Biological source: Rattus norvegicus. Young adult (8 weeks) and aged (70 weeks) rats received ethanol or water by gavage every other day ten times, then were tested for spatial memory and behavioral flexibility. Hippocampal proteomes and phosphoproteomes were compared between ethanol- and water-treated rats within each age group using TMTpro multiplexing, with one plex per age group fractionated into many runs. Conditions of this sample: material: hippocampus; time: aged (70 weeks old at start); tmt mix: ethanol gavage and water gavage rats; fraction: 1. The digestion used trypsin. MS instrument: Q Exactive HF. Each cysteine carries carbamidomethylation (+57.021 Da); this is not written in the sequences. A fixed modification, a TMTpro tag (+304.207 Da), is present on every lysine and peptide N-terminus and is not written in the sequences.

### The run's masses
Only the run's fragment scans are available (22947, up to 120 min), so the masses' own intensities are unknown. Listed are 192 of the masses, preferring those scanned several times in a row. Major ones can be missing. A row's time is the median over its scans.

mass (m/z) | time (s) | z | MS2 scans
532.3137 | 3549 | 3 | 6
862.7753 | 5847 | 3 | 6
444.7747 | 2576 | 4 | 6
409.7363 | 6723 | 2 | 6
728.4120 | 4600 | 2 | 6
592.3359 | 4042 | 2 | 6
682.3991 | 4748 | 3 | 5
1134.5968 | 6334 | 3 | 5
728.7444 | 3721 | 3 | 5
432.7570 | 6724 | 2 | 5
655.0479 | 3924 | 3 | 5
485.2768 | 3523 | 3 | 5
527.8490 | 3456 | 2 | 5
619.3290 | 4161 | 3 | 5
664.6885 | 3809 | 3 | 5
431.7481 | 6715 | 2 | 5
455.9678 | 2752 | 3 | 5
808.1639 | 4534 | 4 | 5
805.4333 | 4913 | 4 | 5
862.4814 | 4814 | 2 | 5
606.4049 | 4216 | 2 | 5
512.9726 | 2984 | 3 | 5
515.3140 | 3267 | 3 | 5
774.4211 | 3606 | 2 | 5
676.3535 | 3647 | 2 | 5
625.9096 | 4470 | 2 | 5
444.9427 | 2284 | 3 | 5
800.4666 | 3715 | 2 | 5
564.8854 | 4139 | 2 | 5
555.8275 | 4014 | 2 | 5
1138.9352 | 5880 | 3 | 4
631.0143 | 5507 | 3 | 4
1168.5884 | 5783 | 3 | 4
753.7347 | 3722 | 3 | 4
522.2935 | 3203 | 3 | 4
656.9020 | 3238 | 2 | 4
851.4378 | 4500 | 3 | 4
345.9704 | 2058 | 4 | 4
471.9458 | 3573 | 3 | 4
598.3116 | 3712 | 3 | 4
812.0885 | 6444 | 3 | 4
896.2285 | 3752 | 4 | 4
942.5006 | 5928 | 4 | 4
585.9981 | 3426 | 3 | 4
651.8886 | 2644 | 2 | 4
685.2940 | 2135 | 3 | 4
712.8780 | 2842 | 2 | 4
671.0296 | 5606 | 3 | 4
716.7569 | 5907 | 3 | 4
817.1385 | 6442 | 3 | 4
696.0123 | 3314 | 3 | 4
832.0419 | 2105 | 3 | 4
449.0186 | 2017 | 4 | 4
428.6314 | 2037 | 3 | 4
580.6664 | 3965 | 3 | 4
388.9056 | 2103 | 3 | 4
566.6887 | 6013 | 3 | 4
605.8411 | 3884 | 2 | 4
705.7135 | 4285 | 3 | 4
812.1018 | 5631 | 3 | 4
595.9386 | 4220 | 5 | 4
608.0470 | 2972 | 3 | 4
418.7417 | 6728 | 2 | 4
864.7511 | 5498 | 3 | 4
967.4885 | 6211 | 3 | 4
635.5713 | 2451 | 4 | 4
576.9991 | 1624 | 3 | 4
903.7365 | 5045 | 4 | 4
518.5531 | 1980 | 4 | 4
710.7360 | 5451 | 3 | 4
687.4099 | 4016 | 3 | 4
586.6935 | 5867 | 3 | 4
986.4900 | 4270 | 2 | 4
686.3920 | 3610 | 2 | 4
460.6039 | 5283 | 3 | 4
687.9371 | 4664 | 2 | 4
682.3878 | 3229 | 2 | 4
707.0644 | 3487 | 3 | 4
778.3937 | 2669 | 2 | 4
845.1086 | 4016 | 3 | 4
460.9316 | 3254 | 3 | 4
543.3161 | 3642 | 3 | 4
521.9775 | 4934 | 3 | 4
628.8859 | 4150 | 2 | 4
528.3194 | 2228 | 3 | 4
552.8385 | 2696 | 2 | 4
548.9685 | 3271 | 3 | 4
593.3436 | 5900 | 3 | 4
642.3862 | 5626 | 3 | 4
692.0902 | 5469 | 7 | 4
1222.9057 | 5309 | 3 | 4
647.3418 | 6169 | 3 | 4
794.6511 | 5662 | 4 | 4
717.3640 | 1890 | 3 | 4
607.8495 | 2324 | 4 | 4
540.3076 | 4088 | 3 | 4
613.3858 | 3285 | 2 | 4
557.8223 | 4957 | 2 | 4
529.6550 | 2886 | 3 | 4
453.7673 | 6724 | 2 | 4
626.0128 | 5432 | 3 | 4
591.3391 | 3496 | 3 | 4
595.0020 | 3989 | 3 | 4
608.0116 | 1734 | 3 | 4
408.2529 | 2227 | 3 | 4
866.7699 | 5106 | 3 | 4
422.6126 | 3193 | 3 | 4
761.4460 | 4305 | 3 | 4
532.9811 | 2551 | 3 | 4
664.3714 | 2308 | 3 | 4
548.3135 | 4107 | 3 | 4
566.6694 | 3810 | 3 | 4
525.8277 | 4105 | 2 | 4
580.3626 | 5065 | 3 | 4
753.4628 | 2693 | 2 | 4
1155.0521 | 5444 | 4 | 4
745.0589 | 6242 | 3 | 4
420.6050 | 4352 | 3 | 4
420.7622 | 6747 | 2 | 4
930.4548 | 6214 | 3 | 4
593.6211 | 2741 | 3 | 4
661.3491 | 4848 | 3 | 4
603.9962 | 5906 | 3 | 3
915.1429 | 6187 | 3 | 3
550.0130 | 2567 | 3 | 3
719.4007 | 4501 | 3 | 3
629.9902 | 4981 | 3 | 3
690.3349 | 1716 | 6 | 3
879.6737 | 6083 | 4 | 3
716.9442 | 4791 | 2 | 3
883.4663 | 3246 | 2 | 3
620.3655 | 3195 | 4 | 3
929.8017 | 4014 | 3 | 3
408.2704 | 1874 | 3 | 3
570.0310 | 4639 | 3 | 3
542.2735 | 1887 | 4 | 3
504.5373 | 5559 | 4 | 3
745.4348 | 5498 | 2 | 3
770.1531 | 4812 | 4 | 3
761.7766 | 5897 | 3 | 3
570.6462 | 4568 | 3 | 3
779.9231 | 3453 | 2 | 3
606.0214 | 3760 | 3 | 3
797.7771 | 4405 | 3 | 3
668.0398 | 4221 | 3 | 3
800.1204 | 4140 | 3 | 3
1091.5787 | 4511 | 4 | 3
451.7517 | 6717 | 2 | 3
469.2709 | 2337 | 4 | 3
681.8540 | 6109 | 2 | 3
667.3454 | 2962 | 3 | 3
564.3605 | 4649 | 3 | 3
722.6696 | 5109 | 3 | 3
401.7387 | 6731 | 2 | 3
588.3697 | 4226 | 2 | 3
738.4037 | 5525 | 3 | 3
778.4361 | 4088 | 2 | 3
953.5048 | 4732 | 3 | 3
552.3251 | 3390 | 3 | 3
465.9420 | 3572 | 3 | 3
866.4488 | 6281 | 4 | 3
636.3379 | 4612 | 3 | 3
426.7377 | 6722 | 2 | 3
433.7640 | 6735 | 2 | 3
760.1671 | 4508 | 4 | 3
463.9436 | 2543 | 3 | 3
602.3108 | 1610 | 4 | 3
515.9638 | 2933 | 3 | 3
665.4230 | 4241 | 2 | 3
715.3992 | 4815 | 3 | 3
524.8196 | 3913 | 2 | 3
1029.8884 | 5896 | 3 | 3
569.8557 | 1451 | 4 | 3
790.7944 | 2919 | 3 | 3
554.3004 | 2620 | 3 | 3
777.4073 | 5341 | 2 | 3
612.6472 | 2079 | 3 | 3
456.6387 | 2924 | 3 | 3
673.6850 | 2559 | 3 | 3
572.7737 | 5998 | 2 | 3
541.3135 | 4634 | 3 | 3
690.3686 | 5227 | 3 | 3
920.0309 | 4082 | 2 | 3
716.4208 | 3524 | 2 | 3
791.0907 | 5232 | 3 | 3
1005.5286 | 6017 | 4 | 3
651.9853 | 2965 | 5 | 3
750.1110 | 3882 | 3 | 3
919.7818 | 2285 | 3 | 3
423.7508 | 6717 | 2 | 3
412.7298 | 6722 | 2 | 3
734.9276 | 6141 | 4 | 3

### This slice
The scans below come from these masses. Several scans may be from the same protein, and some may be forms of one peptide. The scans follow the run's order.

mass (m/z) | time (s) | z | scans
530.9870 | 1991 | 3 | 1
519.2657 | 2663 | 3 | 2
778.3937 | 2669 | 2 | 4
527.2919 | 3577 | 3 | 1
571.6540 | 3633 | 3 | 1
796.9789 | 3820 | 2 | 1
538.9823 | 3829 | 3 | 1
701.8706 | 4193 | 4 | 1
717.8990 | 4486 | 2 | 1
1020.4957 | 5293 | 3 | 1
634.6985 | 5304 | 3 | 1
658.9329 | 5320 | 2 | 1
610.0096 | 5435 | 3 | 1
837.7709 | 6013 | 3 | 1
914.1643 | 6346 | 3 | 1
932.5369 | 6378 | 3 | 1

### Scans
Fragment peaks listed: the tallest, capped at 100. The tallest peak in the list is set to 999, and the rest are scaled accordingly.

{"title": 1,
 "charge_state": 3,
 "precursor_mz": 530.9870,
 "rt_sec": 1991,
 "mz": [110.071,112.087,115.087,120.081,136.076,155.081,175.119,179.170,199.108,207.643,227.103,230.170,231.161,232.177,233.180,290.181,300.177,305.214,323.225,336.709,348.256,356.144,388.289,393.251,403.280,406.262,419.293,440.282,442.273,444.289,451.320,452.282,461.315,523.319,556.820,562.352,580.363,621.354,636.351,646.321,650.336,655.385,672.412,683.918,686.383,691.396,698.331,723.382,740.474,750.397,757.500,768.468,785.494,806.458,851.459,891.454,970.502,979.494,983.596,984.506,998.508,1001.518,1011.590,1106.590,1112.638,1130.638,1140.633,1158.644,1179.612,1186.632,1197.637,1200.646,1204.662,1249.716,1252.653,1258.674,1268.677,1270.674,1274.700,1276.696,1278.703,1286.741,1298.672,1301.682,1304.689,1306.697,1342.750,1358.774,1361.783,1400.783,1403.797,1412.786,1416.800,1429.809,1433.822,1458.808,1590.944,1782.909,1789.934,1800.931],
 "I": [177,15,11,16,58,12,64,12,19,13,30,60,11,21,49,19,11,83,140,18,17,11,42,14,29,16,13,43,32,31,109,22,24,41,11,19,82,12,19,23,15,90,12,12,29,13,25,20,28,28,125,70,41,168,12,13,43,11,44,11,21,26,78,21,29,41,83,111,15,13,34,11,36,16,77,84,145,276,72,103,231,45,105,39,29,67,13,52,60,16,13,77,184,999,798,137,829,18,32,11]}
Best hit: RPGGLPEEK (0.90)
Source protein: Cyclin-dependent kinase 5 regulatory subunit 2 (Cdk5r2, F1M491)
Annotated peaks:
- immonium R-NH3, 112.087
- b1 2+, 231.161
- tag ion, 305.214
- b4 2+, 336.709
- b5 2+, 393.251
- y1, 451.320
- b1, 461.315
- y8-H2O 2+, 556.820
- y2-H2O, 562.352
- y2, 580.363
- b4-NH3, 655.385
- b4, 672.412
- y3-H2O, 691.396
- a5, 757.500
- b5-NH3, 768.468
- b5, 785.494
- y4, 806.458
- a7, 983.596
- b7, 1011.590
- a8, 1112.638
- y8, 1130.638
- b8, 1140.633
- precursor, 1590.944

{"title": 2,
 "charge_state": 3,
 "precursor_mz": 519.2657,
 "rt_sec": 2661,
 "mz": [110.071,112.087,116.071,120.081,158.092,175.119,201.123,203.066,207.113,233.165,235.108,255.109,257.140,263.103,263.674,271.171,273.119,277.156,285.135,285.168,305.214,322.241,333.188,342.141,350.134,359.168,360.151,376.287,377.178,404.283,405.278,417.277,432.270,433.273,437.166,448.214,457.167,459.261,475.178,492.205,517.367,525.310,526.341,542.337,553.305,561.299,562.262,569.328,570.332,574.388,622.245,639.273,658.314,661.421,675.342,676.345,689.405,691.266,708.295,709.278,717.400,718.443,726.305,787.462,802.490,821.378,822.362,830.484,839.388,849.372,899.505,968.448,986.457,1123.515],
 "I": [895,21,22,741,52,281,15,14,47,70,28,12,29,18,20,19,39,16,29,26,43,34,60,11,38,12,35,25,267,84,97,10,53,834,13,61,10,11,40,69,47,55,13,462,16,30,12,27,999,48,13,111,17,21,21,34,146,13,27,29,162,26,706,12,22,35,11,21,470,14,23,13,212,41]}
Best hit: QHFISFDSDR (0.99)
Source protein: Sorcin (Sri, A0ABK0LJ61)
Annotated peaks:
- immonium H, 110.071
- immonium R-NH3, 112.087
- immonium F, 120.081
- y1-NH3, 158.092
- y1, 175.119
- int IS, 201.123
- int DS, 203.066
- int SF-CO, 207.113
- int SF, 235.108
- int HF-CO, 257.140
- int FD, 263.103
- y2-NH3, 273.119
- b2-NH3 2+, 277.156
- int HF, 285.135
- tag ion, 305.214
- int SFD, 350.134
- y3-H2O, 359.168
- y3-NH3, 360.151
- y3, 377.178
- a1, 405.278
- b1, 433.273
- int SFDS, 437.166
- b5 2+, 459.261
- y4-NH3, 475.178
- y4, 492.205
- a2, 542.337
- b2-NH3, 553.305
- y9 2+, 562.262
- b2, 570.332
- y5-NH3, 622.245
- y5, 639.273
- a3, 689.405
- y6-H2O, 708.295
- y6-NH3, 709.278
- b3, 717.400
- y6, 726.305
- a4, 802.490
- y7-H2O, 821.378
- y7-NH3, 822.362
- b4, 830.484
- y7, 839.388
- b5-H2O, 899.505
- y8-H2O, 968.448
- y8, 986.457
- y9, 1123.515

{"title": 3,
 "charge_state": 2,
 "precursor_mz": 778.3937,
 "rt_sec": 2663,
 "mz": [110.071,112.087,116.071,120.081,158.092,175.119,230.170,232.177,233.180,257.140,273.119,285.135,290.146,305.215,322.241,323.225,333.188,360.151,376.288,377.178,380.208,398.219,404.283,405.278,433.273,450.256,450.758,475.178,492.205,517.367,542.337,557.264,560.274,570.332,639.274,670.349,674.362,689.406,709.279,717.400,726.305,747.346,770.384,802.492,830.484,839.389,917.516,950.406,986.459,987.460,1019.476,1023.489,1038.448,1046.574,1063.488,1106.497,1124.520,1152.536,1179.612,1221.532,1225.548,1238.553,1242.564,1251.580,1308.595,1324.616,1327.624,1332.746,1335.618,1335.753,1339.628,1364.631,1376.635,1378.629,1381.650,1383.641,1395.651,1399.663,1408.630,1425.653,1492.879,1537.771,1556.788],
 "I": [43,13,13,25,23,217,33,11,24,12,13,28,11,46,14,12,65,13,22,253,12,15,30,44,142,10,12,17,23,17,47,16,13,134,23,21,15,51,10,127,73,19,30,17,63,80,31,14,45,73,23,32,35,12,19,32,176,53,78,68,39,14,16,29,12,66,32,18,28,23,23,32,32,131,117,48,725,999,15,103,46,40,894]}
Same neutral mass as scan 2, in a different charge state and at about the same time. Shared peaks include scan 2's b4, y1, y3, y4, y5, y6, y7 and y8.
Best hit: QHFISFDSDR (0.99)
Source protein: Sorcin (Sri, A0ABK0LJ61)
Annotated peaks:
- immonium H, 110.071
- immonium R-NH3, 112.087
- immonium F, 120.081
- y1-NH3, 158.092
- y1, 175.119
- y2-NH3, 273.119
- y2, 290.146
- tag ion, 305.215
- y3-NH3, 360.151
- y3, 377.178
- int HFI, 398.219
- a1, 405.278
- b1, 433.273
- b5-H2O 2+, 450.256
- b5-H2O 2+ iso1, 450.758
- y4-NH3, 475.178
- y4, 492.205
- a2, 542.337
- b2, 570.332
- y5, 639.274
- a3, 689.406
- y6-NH3, 709.279
- b3, 717.400
- y6, 726.305
- a4, 802.492
- b4, 830.484
- y7, 839.389
- b5, 917.516
- y8, 986.459
- b6-H2O, 1046.574
- y9-NH3, 1106.497
- b7, 1179.612

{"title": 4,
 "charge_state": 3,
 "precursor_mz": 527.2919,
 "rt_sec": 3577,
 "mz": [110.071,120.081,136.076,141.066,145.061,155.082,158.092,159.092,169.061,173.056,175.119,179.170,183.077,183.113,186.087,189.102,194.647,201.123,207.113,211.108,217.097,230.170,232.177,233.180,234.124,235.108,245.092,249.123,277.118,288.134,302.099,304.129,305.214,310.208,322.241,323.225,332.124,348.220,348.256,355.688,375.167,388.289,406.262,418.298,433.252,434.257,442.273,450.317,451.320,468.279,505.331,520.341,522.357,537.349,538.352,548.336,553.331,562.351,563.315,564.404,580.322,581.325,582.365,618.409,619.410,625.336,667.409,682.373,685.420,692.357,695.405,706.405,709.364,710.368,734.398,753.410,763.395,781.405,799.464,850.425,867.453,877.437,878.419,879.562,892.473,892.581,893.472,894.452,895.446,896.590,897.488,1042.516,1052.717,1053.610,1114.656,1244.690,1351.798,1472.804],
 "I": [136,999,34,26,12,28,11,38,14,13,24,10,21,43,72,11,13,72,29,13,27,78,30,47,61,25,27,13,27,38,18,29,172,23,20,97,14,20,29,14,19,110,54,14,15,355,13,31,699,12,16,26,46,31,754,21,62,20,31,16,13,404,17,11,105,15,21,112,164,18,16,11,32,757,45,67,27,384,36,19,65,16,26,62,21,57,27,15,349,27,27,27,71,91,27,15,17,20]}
Best hit: EFEANFSK (0.99)
Source protein: Transcription termination factor 2, mitochondrial (Mterf2, Q5XIE2)
Annotated peaks:
- immonium F, 120.081
- int AN-CO, 158.092
- int AN, 186.087
- int FS-CO, 207.113
- int FS-H2O, 217.097
- int FS, 235.108
- int FE-CO, 249.123
- int FE, 277.118
- tag ion, 305.214
- a1, 406.262
- b1, 434.257
- y1, 451.320
- y2-H2O, 520.341
- y2, 538.352
- a2, 553.331
- b2-H2O, 563.315
- b2, 581.325
- y3-H2O, 667.409
- a3, 682.373
- y3, 685.420
- b3-H2O, 692.357
- b3, 710.368
- a4, 753.410
- b4-H2O, 763.395
- b4, 781.405
- y4, 799.464
- a5, 867.453
- b5-H2O, 877.437
- b5-NH3, 878.419
- b5, 895.446
- b6, 1042.516

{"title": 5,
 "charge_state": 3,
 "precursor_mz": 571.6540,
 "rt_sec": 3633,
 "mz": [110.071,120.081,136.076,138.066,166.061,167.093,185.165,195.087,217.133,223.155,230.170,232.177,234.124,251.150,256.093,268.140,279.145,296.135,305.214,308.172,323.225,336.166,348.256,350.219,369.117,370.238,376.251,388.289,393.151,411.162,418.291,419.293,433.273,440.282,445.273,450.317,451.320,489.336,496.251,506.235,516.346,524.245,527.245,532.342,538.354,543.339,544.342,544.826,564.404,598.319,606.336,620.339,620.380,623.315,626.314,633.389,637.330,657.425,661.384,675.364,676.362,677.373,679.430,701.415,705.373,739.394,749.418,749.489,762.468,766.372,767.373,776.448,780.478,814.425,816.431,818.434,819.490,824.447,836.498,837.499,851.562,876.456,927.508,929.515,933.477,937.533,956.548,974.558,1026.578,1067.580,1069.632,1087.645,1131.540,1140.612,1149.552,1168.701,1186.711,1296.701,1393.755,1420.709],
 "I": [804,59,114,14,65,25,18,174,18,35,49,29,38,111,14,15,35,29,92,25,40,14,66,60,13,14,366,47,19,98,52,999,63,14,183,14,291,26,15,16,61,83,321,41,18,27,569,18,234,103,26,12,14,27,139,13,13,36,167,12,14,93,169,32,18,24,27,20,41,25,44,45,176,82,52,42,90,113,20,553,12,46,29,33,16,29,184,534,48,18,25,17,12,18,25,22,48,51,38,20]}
Best hit: DVGYHGSEIK (0.95)
Source protein: Arylsulfatase J (Arsj, A0A8I6GJP1)
Annotated peaks:
- immonium H, 110.071
- immonium Y, 136.076
- tag ion, 305.214
- int HGSE, 411.162
- y1, 451.320
- y2, 564.404
- b4, 739.394
- y4-H2O, 762.468
- y4, 780.478
- y5-H2O, 819.490
- y5, 837.499
- b5, 876.456
- b6, 933.477
- y6-H2O, 956.548
- y6, 974.558
- b8-H2O, 1131.540
- b8, 1149.552

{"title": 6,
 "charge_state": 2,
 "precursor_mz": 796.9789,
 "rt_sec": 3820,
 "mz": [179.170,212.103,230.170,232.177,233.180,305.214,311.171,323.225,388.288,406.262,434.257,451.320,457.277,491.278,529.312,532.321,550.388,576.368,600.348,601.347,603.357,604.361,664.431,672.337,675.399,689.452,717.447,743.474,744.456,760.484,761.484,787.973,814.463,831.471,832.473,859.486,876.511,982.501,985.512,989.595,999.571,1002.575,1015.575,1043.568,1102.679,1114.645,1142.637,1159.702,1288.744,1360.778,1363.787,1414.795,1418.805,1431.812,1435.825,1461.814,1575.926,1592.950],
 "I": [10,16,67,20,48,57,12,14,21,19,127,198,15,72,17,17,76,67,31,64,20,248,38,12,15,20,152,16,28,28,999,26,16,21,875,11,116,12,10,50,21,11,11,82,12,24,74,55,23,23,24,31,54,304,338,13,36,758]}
Best hit: EGLLDPNVK (0.99)
Source protein: Similar to prion protein interacting protein 1, isoform CRA_b (LOC313535, A6JZE0)
Annotated peaks:
- int PN, 212.103
- tag ion, 305.214
- int PNV, 311.171
- a1, 406.262
- b1, 434.257
- y1, 451.320
- b2, 491.278
- y2, 550.388
- a3, 576.368
- b3, 604.361
- y3, 664.431
- a4, 689.452
- b4, 717.447
- y4-H2O, 743.474
- y4-NH3, 744.456
- y4, 761.484
- precursor-H2O 2+, 787.973
- b5-H2O, 814.463
- b5, 832.473
- y5-NH3, 859.486
- y5, 876.511
- y6, 989.595
- a7, 1015.575
- b7, 1043.568
- y7, 1102.679
- a8, 1114.645
- b8, 1142.637
- y8, 1159.702
- precursor, 1592.950

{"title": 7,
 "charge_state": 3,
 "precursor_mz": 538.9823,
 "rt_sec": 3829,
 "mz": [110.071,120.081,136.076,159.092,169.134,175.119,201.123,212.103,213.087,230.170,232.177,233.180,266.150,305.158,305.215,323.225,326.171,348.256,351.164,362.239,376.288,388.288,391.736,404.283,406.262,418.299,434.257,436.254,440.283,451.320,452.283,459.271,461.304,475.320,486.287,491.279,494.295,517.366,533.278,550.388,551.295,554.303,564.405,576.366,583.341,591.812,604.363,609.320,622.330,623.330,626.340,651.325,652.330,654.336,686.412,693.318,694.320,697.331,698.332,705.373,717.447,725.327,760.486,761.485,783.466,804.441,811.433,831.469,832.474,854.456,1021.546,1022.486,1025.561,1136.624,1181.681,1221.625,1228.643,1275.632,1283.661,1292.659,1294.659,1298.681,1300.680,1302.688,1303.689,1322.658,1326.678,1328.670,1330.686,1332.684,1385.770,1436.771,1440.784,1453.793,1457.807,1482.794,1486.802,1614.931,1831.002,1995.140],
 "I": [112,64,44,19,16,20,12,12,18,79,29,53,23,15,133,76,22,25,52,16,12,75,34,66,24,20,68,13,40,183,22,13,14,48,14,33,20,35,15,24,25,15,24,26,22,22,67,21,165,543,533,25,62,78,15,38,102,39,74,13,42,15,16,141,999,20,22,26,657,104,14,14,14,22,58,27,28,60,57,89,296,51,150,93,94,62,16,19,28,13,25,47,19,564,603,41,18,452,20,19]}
Best hit: EGLLDPNVK plus a sodium ion in place of a proton (+21.982 Da), site not determined (0.40)
Source protein: Similar to prion protein interacting protein 1, isoform CRA_b (LOC313535, A6JZE0), if the peptide is right
Annotated peaks:
- tag ion, 305.215
- a1, 406.262
- b1, 434.257
- y1, 451.320
- b2, 491.279
- y2, 550.388
- a3, 576.366
- b3, 604.363
- b4, 717.447
- y4, 761.485
- b5, 854.456
- y8, 1181.681
- precursor, 1614.931

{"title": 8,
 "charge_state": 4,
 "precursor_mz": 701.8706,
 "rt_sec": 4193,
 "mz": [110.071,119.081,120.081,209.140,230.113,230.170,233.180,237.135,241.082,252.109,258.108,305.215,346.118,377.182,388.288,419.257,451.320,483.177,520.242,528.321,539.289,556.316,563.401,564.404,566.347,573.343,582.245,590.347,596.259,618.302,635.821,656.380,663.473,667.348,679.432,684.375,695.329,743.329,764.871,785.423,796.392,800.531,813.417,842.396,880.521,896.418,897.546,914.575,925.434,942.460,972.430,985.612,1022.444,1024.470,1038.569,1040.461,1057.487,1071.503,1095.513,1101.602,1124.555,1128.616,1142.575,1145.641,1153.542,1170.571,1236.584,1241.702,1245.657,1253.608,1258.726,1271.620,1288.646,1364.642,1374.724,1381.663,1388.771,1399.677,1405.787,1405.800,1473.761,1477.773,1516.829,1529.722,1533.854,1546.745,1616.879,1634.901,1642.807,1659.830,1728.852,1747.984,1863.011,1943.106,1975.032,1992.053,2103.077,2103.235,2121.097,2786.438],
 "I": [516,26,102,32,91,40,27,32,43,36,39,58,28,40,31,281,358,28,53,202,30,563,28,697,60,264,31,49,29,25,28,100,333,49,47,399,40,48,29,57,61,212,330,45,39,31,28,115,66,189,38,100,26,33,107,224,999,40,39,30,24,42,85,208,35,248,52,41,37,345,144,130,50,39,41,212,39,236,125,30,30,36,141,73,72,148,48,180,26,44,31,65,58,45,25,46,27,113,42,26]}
Best hit: NHQEEDLTQFLCANHVLK (0.99)
Source protein: Protein canopy homolog 3 (Cnpy3, G3V828)
Annotated peaks:
- immonium H, 110.071
- immonium F, 120.081
- int HV-CO, 209.140
- int TQ, 230.113
- int HV, 237.135
- int NH, 252.109
- int QE, 258.108
- tag ion, 305.215
- int CAN, 346.118
- int TQF, 377.182
- b1, 419.257
- y1, 451.320
- int CANH, 483.177
- b6-H2O 2+, 520.242
- a2, 528.321
- b2-NH3, 539.289
- b2, 556.316
- y2, 564.404
- a3, 656.380
- y3, 663.473
- b3-NH3, 667.348
- b3, 684.375
- b10-H2O 2+, 764.871
- a4, 785.423
- b4-NH3, 796.392
- y4, 800.531
- b4, 813.417
- y5-NH3, 897.546
- y5, 914.575
- b5-NH3, 925.434
- b5, 942.460
- y6, 985.612
- b6-NH3, 1040.461
- b6, 1057.487
- b15 2+, 1071.503
- y7-NH3, 1128.616
- a7, 1142.575
- y7, 1145.641
- b7-NH3, 1153.542
- b7, 1170.571
- y8-NH3, 1241.702
- b8-H2O, 1253.608
- y8, 1258.726
- b8, 1271.620
- b9-H2O, 1381.663
- y9-NH3, 1388.771
- b9, 1399.677
- y9, 1405.800
- y10-NH3, 1516.829
- b10-NH3, 1529.722
- y10, 1533.854
- b10, 1546.745
- y11-H2O, 1616.879
- y11, 1634.901
- b11-NH3, 1642.807
- b11, 1659.830
- y12, 1747.984
- y13, 1863.011
- y14-NH3, 1975.032
- y14, 1992.053
- y15-H2O, 2103.077
- y15, 2121.097

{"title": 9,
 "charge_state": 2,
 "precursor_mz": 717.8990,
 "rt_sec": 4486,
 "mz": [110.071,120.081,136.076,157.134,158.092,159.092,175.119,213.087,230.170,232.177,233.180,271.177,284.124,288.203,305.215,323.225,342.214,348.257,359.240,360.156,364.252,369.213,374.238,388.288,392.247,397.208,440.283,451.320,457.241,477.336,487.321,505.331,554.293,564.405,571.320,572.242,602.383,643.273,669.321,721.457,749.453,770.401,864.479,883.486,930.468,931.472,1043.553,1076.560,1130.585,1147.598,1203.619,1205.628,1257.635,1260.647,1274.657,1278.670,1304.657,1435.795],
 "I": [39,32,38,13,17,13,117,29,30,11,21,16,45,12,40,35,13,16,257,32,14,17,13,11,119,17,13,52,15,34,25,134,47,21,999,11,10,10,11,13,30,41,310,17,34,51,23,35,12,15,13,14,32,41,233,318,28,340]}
Best hit: SLPFDPDAIR (0.99)
Source protein: BMP/retinoic acid-inducible neural-specific protein 2 (Brinp2, Q8K1M8)
Annotated peaks:
- immonium F, 120.081
- y1-NH3, 158.092
- y1, 175.119
- int DP, 213.087
- y2-NH3, 271.177
- int PDA, 284.124
- y2, 288.203
- tag ion, 305.215
- y3-NH3, 342.214
- y3, 359.240
- int PFD, 360.156
- a1, 364.252
- b1, 392.247
- int PDAI, 397.208
- y4-NH3, 457.241
- a2, 477.336
- b2-H2O, 487.321
- b2, 505.331
- y5-NH3, 554.293
- y5, 571.320
- b3, 602.383
- int PFDPDA, 643.273
- y6-NH3, 669.321
- a4, 721.457
- b4, 749.453
- b5, 864.479
- y8, 930.468
- y9, 1043.553
- b7, 1076.560
- b8, 1147.598

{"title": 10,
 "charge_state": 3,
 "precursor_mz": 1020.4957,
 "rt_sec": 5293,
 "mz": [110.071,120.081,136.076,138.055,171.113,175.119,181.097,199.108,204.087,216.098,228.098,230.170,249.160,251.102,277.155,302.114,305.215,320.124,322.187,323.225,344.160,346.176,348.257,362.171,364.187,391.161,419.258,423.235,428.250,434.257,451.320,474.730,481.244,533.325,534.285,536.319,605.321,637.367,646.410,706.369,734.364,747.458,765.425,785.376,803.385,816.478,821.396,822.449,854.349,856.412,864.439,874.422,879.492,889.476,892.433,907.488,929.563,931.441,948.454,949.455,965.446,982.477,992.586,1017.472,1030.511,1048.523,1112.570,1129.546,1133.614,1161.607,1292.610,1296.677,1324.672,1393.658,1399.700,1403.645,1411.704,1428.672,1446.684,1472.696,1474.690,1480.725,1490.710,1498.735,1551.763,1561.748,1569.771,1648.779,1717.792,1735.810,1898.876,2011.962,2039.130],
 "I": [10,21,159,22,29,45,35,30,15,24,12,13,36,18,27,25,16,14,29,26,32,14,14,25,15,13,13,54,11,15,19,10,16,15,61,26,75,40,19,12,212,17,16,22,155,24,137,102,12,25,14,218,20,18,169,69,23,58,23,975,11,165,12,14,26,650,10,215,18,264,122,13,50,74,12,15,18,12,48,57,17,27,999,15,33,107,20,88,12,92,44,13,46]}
Best hit: NDAESAGVLYSSAPTYFCGQTLTFR (0.99)
Source protein: Cytokine receptor-like factor 3 (Crlf3, A0A8I6AEZ7)
Annotated peaks:
- immonium F, 120.081
- immonium Y, 136.076
- int PT-CO, 171.113
- y1, 175.119
- int PT-H2O, 181.097
- int PT, 199.108
- int SAG, 216.098
- int LY-CO, 249.160
- int YS, 251.102
- int LY, 277.155
- tag ion, 305.215
- y2, 322.187
- int PTY-H2O, 344.160
- int LYS-H2O, 346.176
- int PTY, 362.171
- int LYS, 364.187
- b1, 419.258
- y3, 423.235
- b2, 534.285
- y4, 536.319
- b3, 605.321
- y5, 637.367
- a4, 706.369
- b4, 734.364
- y6, 765.425
- b5-H2O, 803.385
- b5, 821.396
- y7, 822.449
- a6, 864.439
- b6-H2O, 874.422
- b6, 892.433
- b7-H2O, 931.441
- b7, 949.455
- y8-NH3, 965.446
- y8, 982.477
- b8-H2O, 1030.511
- b8, 1048.523
- y9, 1129.546
- a9, 1133.614
- b9, 1161.607
- y10, 1292.610
- a10, 1296.677
- b10, 1324.672
- y11, 1393.658
- b11, 1411.704
- y12-H2O, 1472.696
- b12-H2O, 1480.725
- y12, 1490.710
- b12, 1498.735
- b13-H2O, 1551.763
- y13, 1561.748
- b13, 1569.771
- y14, 1648.779
- y15-H2O, 1717.792
- y15, 1735.810
- y16, 1898.876
- y17, 2011.962

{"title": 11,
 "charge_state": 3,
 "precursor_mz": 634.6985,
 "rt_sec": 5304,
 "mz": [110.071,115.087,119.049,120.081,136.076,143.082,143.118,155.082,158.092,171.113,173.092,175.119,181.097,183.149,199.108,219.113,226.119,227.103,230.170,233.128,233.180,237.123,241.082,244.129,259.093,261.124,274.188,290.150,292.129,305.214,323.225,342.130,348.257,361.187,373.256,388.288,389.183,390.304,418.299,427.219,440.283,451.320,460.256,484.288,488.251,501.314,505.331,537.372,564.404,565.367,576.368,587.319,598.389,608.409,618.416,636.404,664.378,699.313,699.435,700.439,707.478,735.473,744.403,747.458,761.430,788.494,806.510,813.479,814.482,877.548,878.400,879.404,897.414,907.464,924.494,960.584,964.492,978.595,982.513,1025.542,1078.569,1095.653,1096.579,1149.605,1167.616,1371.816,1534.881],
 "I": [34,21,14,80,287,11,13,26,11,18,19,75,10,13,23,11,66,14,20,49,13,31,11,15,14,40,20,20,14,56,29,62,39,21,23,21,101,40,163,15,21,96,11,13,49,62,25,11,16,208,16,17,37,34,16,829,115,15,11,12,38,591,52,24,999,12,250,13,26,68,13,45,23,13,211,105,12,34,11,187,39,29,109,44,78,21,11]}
Best hit: IFAVAATYPYQVVR (0.99)
Source protein: Solute carrier family 25 member 32 (Slc25a32, A0A8I5Y115)
Annotated peaks:
- int AA-CO, 115.087
- immonium F, 120.081
- immonium Y, 136.076
- int AA, 143.082
- int AV-CO, 143.118
- int AT-H2O, 155.082
- y1-NH3, 158.092
- int AV, 171.113
- int AT, 173.092
- y1, 175.119
- int FA, 219.113
- int AAT-H2O, 226.119
- int YP-CO, 233.128
- int AAT, 244.129
- int YP, 261.124
- y2, 274.188
- int YQ, 292.129
- tag ion, 305.214
- y3, 373.256
- int PYQ, 389.183
- a1, 390.304
- b1, 418.299
- y4-NH3, 484.288
- int PYQV, 488.251
- y4, 501.314
- a2, 537.372
- b2, 565.367
- int PYQVV, 587.319
- a3, 608.409
- b3, 636.404
- y5, 664.378
- a4, 707.478
- b4, 735.473
- y6-NH3, 744.403
- y6, 761.430
- b5-H2O, 788.494
- b5, 806.510
- b6, 877.548
- y7-NH3, 907.464
- y7, 924.494
- b7-H2O, 960.584
- b7, 978.595
- y8, 1025.542
- y9-H2O, 1078.569
- y9, 1096.579
- y10-H2O, 1149.605
- y10, 1167.616

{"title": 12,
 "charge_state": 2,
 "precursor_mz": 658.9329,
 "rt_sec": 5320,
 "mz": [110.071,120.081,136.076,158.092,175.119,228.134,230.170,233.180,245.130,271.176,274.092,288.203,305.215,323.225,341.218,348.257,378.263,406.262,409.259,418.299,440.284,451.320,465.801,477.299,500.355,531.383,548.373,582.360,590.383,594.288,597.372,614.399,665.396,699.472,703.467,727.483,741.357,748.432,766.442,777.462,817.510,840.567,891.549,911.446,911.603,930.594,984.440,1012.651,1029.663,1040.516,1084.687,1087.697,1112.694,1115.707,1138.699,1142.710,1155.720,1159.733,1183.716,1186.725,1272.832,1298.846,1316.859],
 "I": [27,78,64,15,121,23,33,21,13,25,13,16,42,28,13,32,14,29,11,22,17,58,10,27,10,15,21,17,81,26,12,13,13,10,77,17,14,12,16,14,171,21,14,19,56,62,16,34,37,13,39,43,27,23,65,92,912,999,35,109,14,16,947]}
Best hit: TALLNIVLR (0.99)
Source protein: BTB/POZ domain-containing protein 9 (Btbd9, Q5PQR3)
Annotated peaks:
- y1-NH3, 158.092
- y1, 175.119
- y2-NH3, 271.176
- y2, 288.203
- tag ion, 305.215
- a1, 378.263
- b1, 406.262
- b2, 477.299
- y4, 500.355
- b3, 590.383
- y5-NH3, 597.372
- y5, 614.399
- b4, 703.467
- y6, 727.483
- b5, 817.510
- y7, 840.567
- y8, 911.603
- b6, 930.594
- b7, 1029.663
- precursor, 1316.859

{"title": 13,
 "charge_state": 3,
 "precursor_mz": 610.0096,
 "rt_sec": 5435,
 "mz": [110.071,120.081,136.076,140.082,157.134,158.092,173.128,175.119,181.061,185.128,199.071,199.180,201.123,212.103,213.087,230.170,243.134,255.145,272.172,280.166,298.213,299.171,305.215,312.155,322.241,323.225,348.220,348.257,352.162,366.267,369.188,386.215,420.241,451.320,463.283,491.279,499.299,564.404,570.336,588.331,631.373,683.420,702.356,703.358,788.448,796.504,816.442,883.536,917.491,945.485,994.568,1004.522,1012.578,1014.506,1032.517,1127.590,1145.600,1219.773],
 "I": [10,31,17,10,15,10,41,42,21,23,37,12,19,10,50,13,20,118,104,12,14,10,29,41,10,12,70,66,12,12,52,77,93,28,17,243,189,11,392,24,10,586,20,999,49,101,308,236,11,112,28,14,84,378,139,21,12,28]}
Best hit: DAPDIESILALNPR (0.99)
Source protein: Dihydropyrimidine dehydrogenase [NADP(+)] (Dpyd, A0A0G2K355)
Annotated peaks:
- int LA-CO, 157.134
- y1-NH3, 158.092
- int SI-CO, 173.128
- y1, 175.119
- int LA, 185.128
- int SI, 201.123
- int NP, 212.103
- int PD, 213.087
- int IE, 243.134
- y2-NH3, 255.145
- y2, 272.172
- int ILA, 298.213
- int ALN, 299.171
- tag ion, 305.215
- y3-NH3, 369.188
- y3, 386.215
- b1, 420.241
- a2, 463.283
- b2, 491.279
- y4, 499.299
- y5, 570.336
- b3, 588.331
- y6, 683.420
- b4, 703.358
- a5, 788.448
- y7, 796.504
- b5, 816.442
- y8, 883.536
- a6, 917.491
- b6, 945.485
- y9-H2O, 994.568
- a7, 1004.522
- y9, 1012.578
- b7-H2O, 1014.506
- b7, 1032.517
- b8-H2O, 1127.590
- b8, 1145.600

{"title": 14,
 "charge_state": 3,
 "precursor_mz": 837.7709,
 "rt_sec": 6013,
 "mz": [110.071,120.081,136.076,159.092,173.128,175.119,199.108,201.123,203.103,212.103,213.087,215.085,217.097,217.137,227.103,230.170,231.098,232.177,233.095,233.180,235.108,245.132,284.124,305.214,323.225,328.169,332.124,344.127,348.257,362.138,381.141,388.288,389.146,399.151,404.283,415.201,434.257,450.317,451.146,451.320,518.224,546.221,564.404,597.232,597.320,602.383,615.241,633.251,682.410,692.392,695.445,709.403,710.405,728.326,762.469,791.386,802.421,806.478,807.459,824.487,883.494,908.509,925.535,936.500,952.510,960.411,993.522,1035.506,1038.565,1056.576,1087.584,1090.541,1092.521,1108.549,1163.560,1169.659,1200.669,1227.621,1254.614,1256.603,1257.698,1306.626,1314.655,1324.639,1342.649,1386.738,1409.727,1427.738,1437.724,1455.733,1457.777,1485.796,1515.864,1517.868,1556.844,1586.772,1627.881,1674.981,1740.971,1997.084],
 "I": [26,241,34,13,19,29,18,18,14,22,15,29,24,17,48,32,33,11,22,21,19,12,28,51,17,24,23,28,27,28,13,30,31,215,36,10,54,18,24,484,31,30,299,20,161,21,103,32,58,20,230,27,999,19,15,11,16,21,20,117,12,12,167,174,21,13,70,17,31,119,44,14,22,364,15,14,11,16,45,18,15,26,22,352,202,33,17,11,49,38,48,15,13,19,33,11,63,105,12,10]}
Best hit: EYLPEGDFSIMTEMLK (0.99)
Source protein: Wings apart-like protein homolog (Wapl, D4ADT3)
Annotated peaks:
- immonium F, 120.081
- immonium Y, 136.076
- int SI-CO, 173.128
- int PE-CO, 199.108
- int SI, 201.123
- int TE-CO, 203.103
- int TE-H2O, 213.087
- int MT-H2O, 215.085
- int FS-H2O, 217.097
- int IM-CO, 217.137
- int PE, 227.103
- int TE, 231.098
- int MT, 233.095
- int FS, 235.108
- int IM, 245.132
- int PEG, 284.124
- tag ion, 305.214
- int MTE-H2O, 344.127
- int MTE, 362.138
- int PEGD, 399.151
- b1, 434.257
- y1, 451.320
- int PEGDF, 546.221
- y2, 564.404
- b2, 597.320
- int PEGDFS, 633.251
- a3, 682.410
- b3-H2O, 692.392
- y3, 695.445
- b3, 710.405
- y4-H2O, 806.478
- b4, 807.459
- y4, 824.487
- y5-NH3, 908.509
- y5, 925.535
- b5, 936.500
- b6, 993.522
- y6-H2O, 1038.565
- y6, 1056.576
- b7-H2O, 1090.541
- b7, 1108.549
- y7, 1169.659
- a9, 1314.655
- b9-H2O, 1324.639
- b9, 1342.649
- y9-NH3, 1386.738
- a10, 1427.738
- b10-H2O, 1437.724
- b10, 1455.733
- b11, 1586.772

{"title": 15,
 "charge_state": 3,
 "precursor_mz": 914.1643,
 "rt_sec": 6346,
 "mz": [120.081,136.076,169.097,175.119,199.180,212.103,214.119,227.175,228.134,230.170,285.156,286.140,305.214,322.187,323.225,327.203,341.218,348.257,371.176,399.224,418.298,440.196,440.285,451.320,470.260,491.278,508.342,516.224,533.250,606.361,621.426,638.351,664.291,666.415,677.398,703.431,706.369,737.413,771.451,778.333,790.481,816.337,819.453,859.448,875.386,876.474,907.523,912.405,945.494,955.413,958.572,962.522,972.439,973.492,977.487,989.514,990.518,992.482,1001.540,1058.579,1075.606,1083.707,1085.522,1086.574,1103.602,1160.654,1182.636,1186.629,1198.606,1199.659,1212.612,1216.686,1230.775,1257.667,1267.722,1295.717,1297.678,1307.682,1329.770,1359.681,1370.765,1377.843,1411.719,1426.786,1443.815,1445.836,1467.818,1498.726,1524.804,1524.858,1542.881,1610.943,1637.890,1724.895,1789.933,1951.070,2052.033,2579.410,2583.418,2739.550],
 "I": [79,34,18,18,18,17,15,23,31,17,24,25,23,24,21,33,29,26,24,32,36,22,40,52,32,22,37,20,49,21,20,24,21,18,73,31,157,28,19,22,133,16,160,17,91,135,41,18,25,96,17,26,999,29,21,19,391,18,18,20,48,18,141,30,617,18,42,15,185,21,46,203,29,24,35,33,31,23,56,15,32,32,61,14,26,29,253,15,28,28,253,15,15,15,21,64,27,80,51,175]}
Best hit: ADTNLGNILLNVLIPPNMPCTR (0.99)
Source protein: Nuclear pore complex protein Nup50 (Nup50, O08587)
Annotated peaks:
- y1, 175.119
- int IL-CO, 199.180
- int PN, 212.103
- int NV, 214.119
- int IL, 227.175
- int NL, 228.134
- int NLG, 285.156
- tag ion, 305.214
- int LNV, 327.203
- int NIL, 341.218
- a1, 348.257
- int PPNM, 440.196
- int LLNV, 440.285
- b2, 491.278
- y4-NH3, 516.224
- y4, 533.250
- y5, 664.291
- b4, 706.369
- y6, 778.333
- b5, 819.453
- b6-NH3, 859.448
- y7, 875.386
- b6, 876.474
- y8-NH3, 955.413
- a7, 962.522
- y8, 972.439
- b7-NH3, 973.492
- b7, 990.518
- a8, 1075.606
- y9, 1085.522
- b8-NH3, 1086.574
- b8, 1103.602
- y10, 1198.606
- b9-NH3, 1199.659
- b9, 1216.686
- y11, 1297.678
- b10, 1329.770
- y12, 1411.719
- b11-NH3, 1426.786
- b11, 1443.815
- y13, 1524.804
- b12-H2O, 1524.858
- b12, 1542.881
- y14, 1637.890

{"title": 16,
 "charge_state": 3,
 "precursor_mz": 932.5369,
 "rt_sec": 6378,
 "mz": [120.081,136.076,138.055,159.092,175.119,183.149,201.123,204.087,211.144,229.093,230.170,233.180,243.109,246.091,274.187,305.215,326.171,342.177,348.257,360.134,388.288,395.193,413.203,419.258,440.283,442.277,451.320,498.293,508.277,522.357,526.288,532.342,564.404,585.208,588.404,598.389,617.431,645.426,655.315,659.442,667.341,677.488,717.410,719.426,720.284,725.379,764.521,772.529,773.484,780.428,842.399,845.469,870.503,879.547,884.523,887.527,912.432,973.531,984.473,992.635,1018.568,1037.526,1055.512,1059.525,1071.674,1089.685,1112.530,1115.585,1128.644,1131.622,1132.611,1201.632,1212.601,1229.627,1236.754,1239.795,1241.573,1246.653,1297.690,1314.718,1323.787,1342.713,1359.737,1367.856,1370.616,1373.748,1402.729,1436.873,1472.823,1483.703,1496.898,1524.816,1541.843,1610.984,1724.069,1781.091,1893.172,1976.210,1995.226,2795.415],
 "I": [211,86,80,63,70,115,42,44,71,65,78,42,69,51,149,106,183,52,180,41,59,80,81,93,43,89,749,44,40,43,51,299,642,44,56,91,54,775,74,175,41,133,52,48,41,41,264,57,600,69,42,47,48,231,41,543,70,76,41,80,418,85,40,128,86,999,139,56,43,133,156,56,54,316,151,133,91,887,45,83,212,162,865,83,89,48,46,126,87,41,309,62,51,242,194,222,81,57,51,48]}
Best hit: NLIQNMNNIISFPLDSLLK (0.99)
Source protein: ArfGAP with SH3 domain, ankyrin repeat and PH domain 2 (Asap2, A0A8I6GLF1)
Annotated peaks:
- immonium F, 120.081
- int PL-CO, 183.149
- int IS, 201.123
- int PL, 211.144
- int NN, 229.093
- int QN, 243.109
- int NM, 246.091
- tag ion, 305.215
- int PLD, 326.171
- int NNI, 342.177
- int NMN, 360.134
- int PLDS, 413.203
- b1, 419.258
- y1, 451.320
- int PLDSL, 526.288
- b2, 532.342
- y2, 564.404
- a3, 617.431
- b3, 645.426
- y3, 677.488
- y4, 764.521
- b4, 773.484
- b5-NH3, 870.503
- y5, 879.547
- b5, 887.527
- y6, 992.635
- b6, 1018.568
- y7-H2O, 1071.674
- y7, 1089.685
- b7-NH3, 1115.585
- b7, 1132.611
- b8-NH3, 1229.627
- y8, 1236.754
- b8, 1246.653
- y9, 1323.787
- b9-NH3, 1342.713
- b9, 1359.737
- y10, 1436.873
- b10, 1472.823
- b11-H2O, 1541.843

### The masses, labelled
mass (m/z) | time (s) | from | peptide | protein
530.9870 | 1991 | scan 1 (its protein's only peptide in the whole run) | RPGGLPEEK | Cdk5r2 (rests on one peptide)
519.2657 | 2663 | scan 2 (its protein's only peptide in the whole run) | QHFISFDSDR | Sri (rests on one peptide)
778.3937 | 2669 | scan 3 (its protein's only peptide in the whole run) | QHFISFDSDR | Sri (rests on one peptide)
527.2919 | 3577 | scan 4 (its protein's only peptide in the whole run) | EFEANFSK | Mterf2 (rests on one peptide)
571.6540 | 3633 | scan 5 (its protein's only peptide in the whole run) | DVGYHGSEIK | Arsj (rests on one peptide)
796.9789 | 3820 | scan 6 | EGLLDPNVK | Similar to prion protein interacting protein 1, isoform CRA_b (A6JZE0)
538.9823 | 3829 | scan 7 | EGLLDPNVK and a sodium ion in place of a proton (+21.982 Da), position not fixed by the fragments (only a guess) | Similar to prion protein interacting protein 1, isoform CRA_b (A6JZE0), if the peptide is right
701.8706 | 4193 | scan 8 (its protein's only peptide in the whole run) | NHQEEDLTQFLCANHVLK | Cnpy3 (rests on one peptide)
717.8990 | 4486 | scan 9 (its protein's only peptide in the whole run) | SLPFDPDAIR | Brinp2 (rests on one peptide)
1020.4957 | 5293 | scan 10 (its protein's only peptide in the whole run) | NDAESAGVLYSSAPTYFCGQTLTFR | Crlf3 (rests on one peptide)
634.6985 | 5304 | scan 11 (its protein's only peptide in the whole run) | IFAVAATYPYQVVR | Slc25a32 (rests on one peptide)
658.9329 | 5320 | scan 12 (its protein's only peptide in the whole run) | TALLNIVLR | Btbd9 (rests on one peptide)
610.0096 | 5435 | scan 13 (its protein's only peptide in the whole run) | DAPDIESILALNPR | Dpyd (rests on one peptide)
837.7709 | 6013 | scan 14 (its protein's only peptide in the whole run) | EYLPEGDFSIMTEMLK | Wapl (rests on one peptide)
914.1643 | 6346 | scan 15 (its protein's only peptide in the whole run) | ADTNLGNILLNVLIPPNMPCTR | Nup50 (rests on one peptide)
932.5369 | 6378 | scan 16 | NLIQNMNNIISFPLDSLLK | Asap2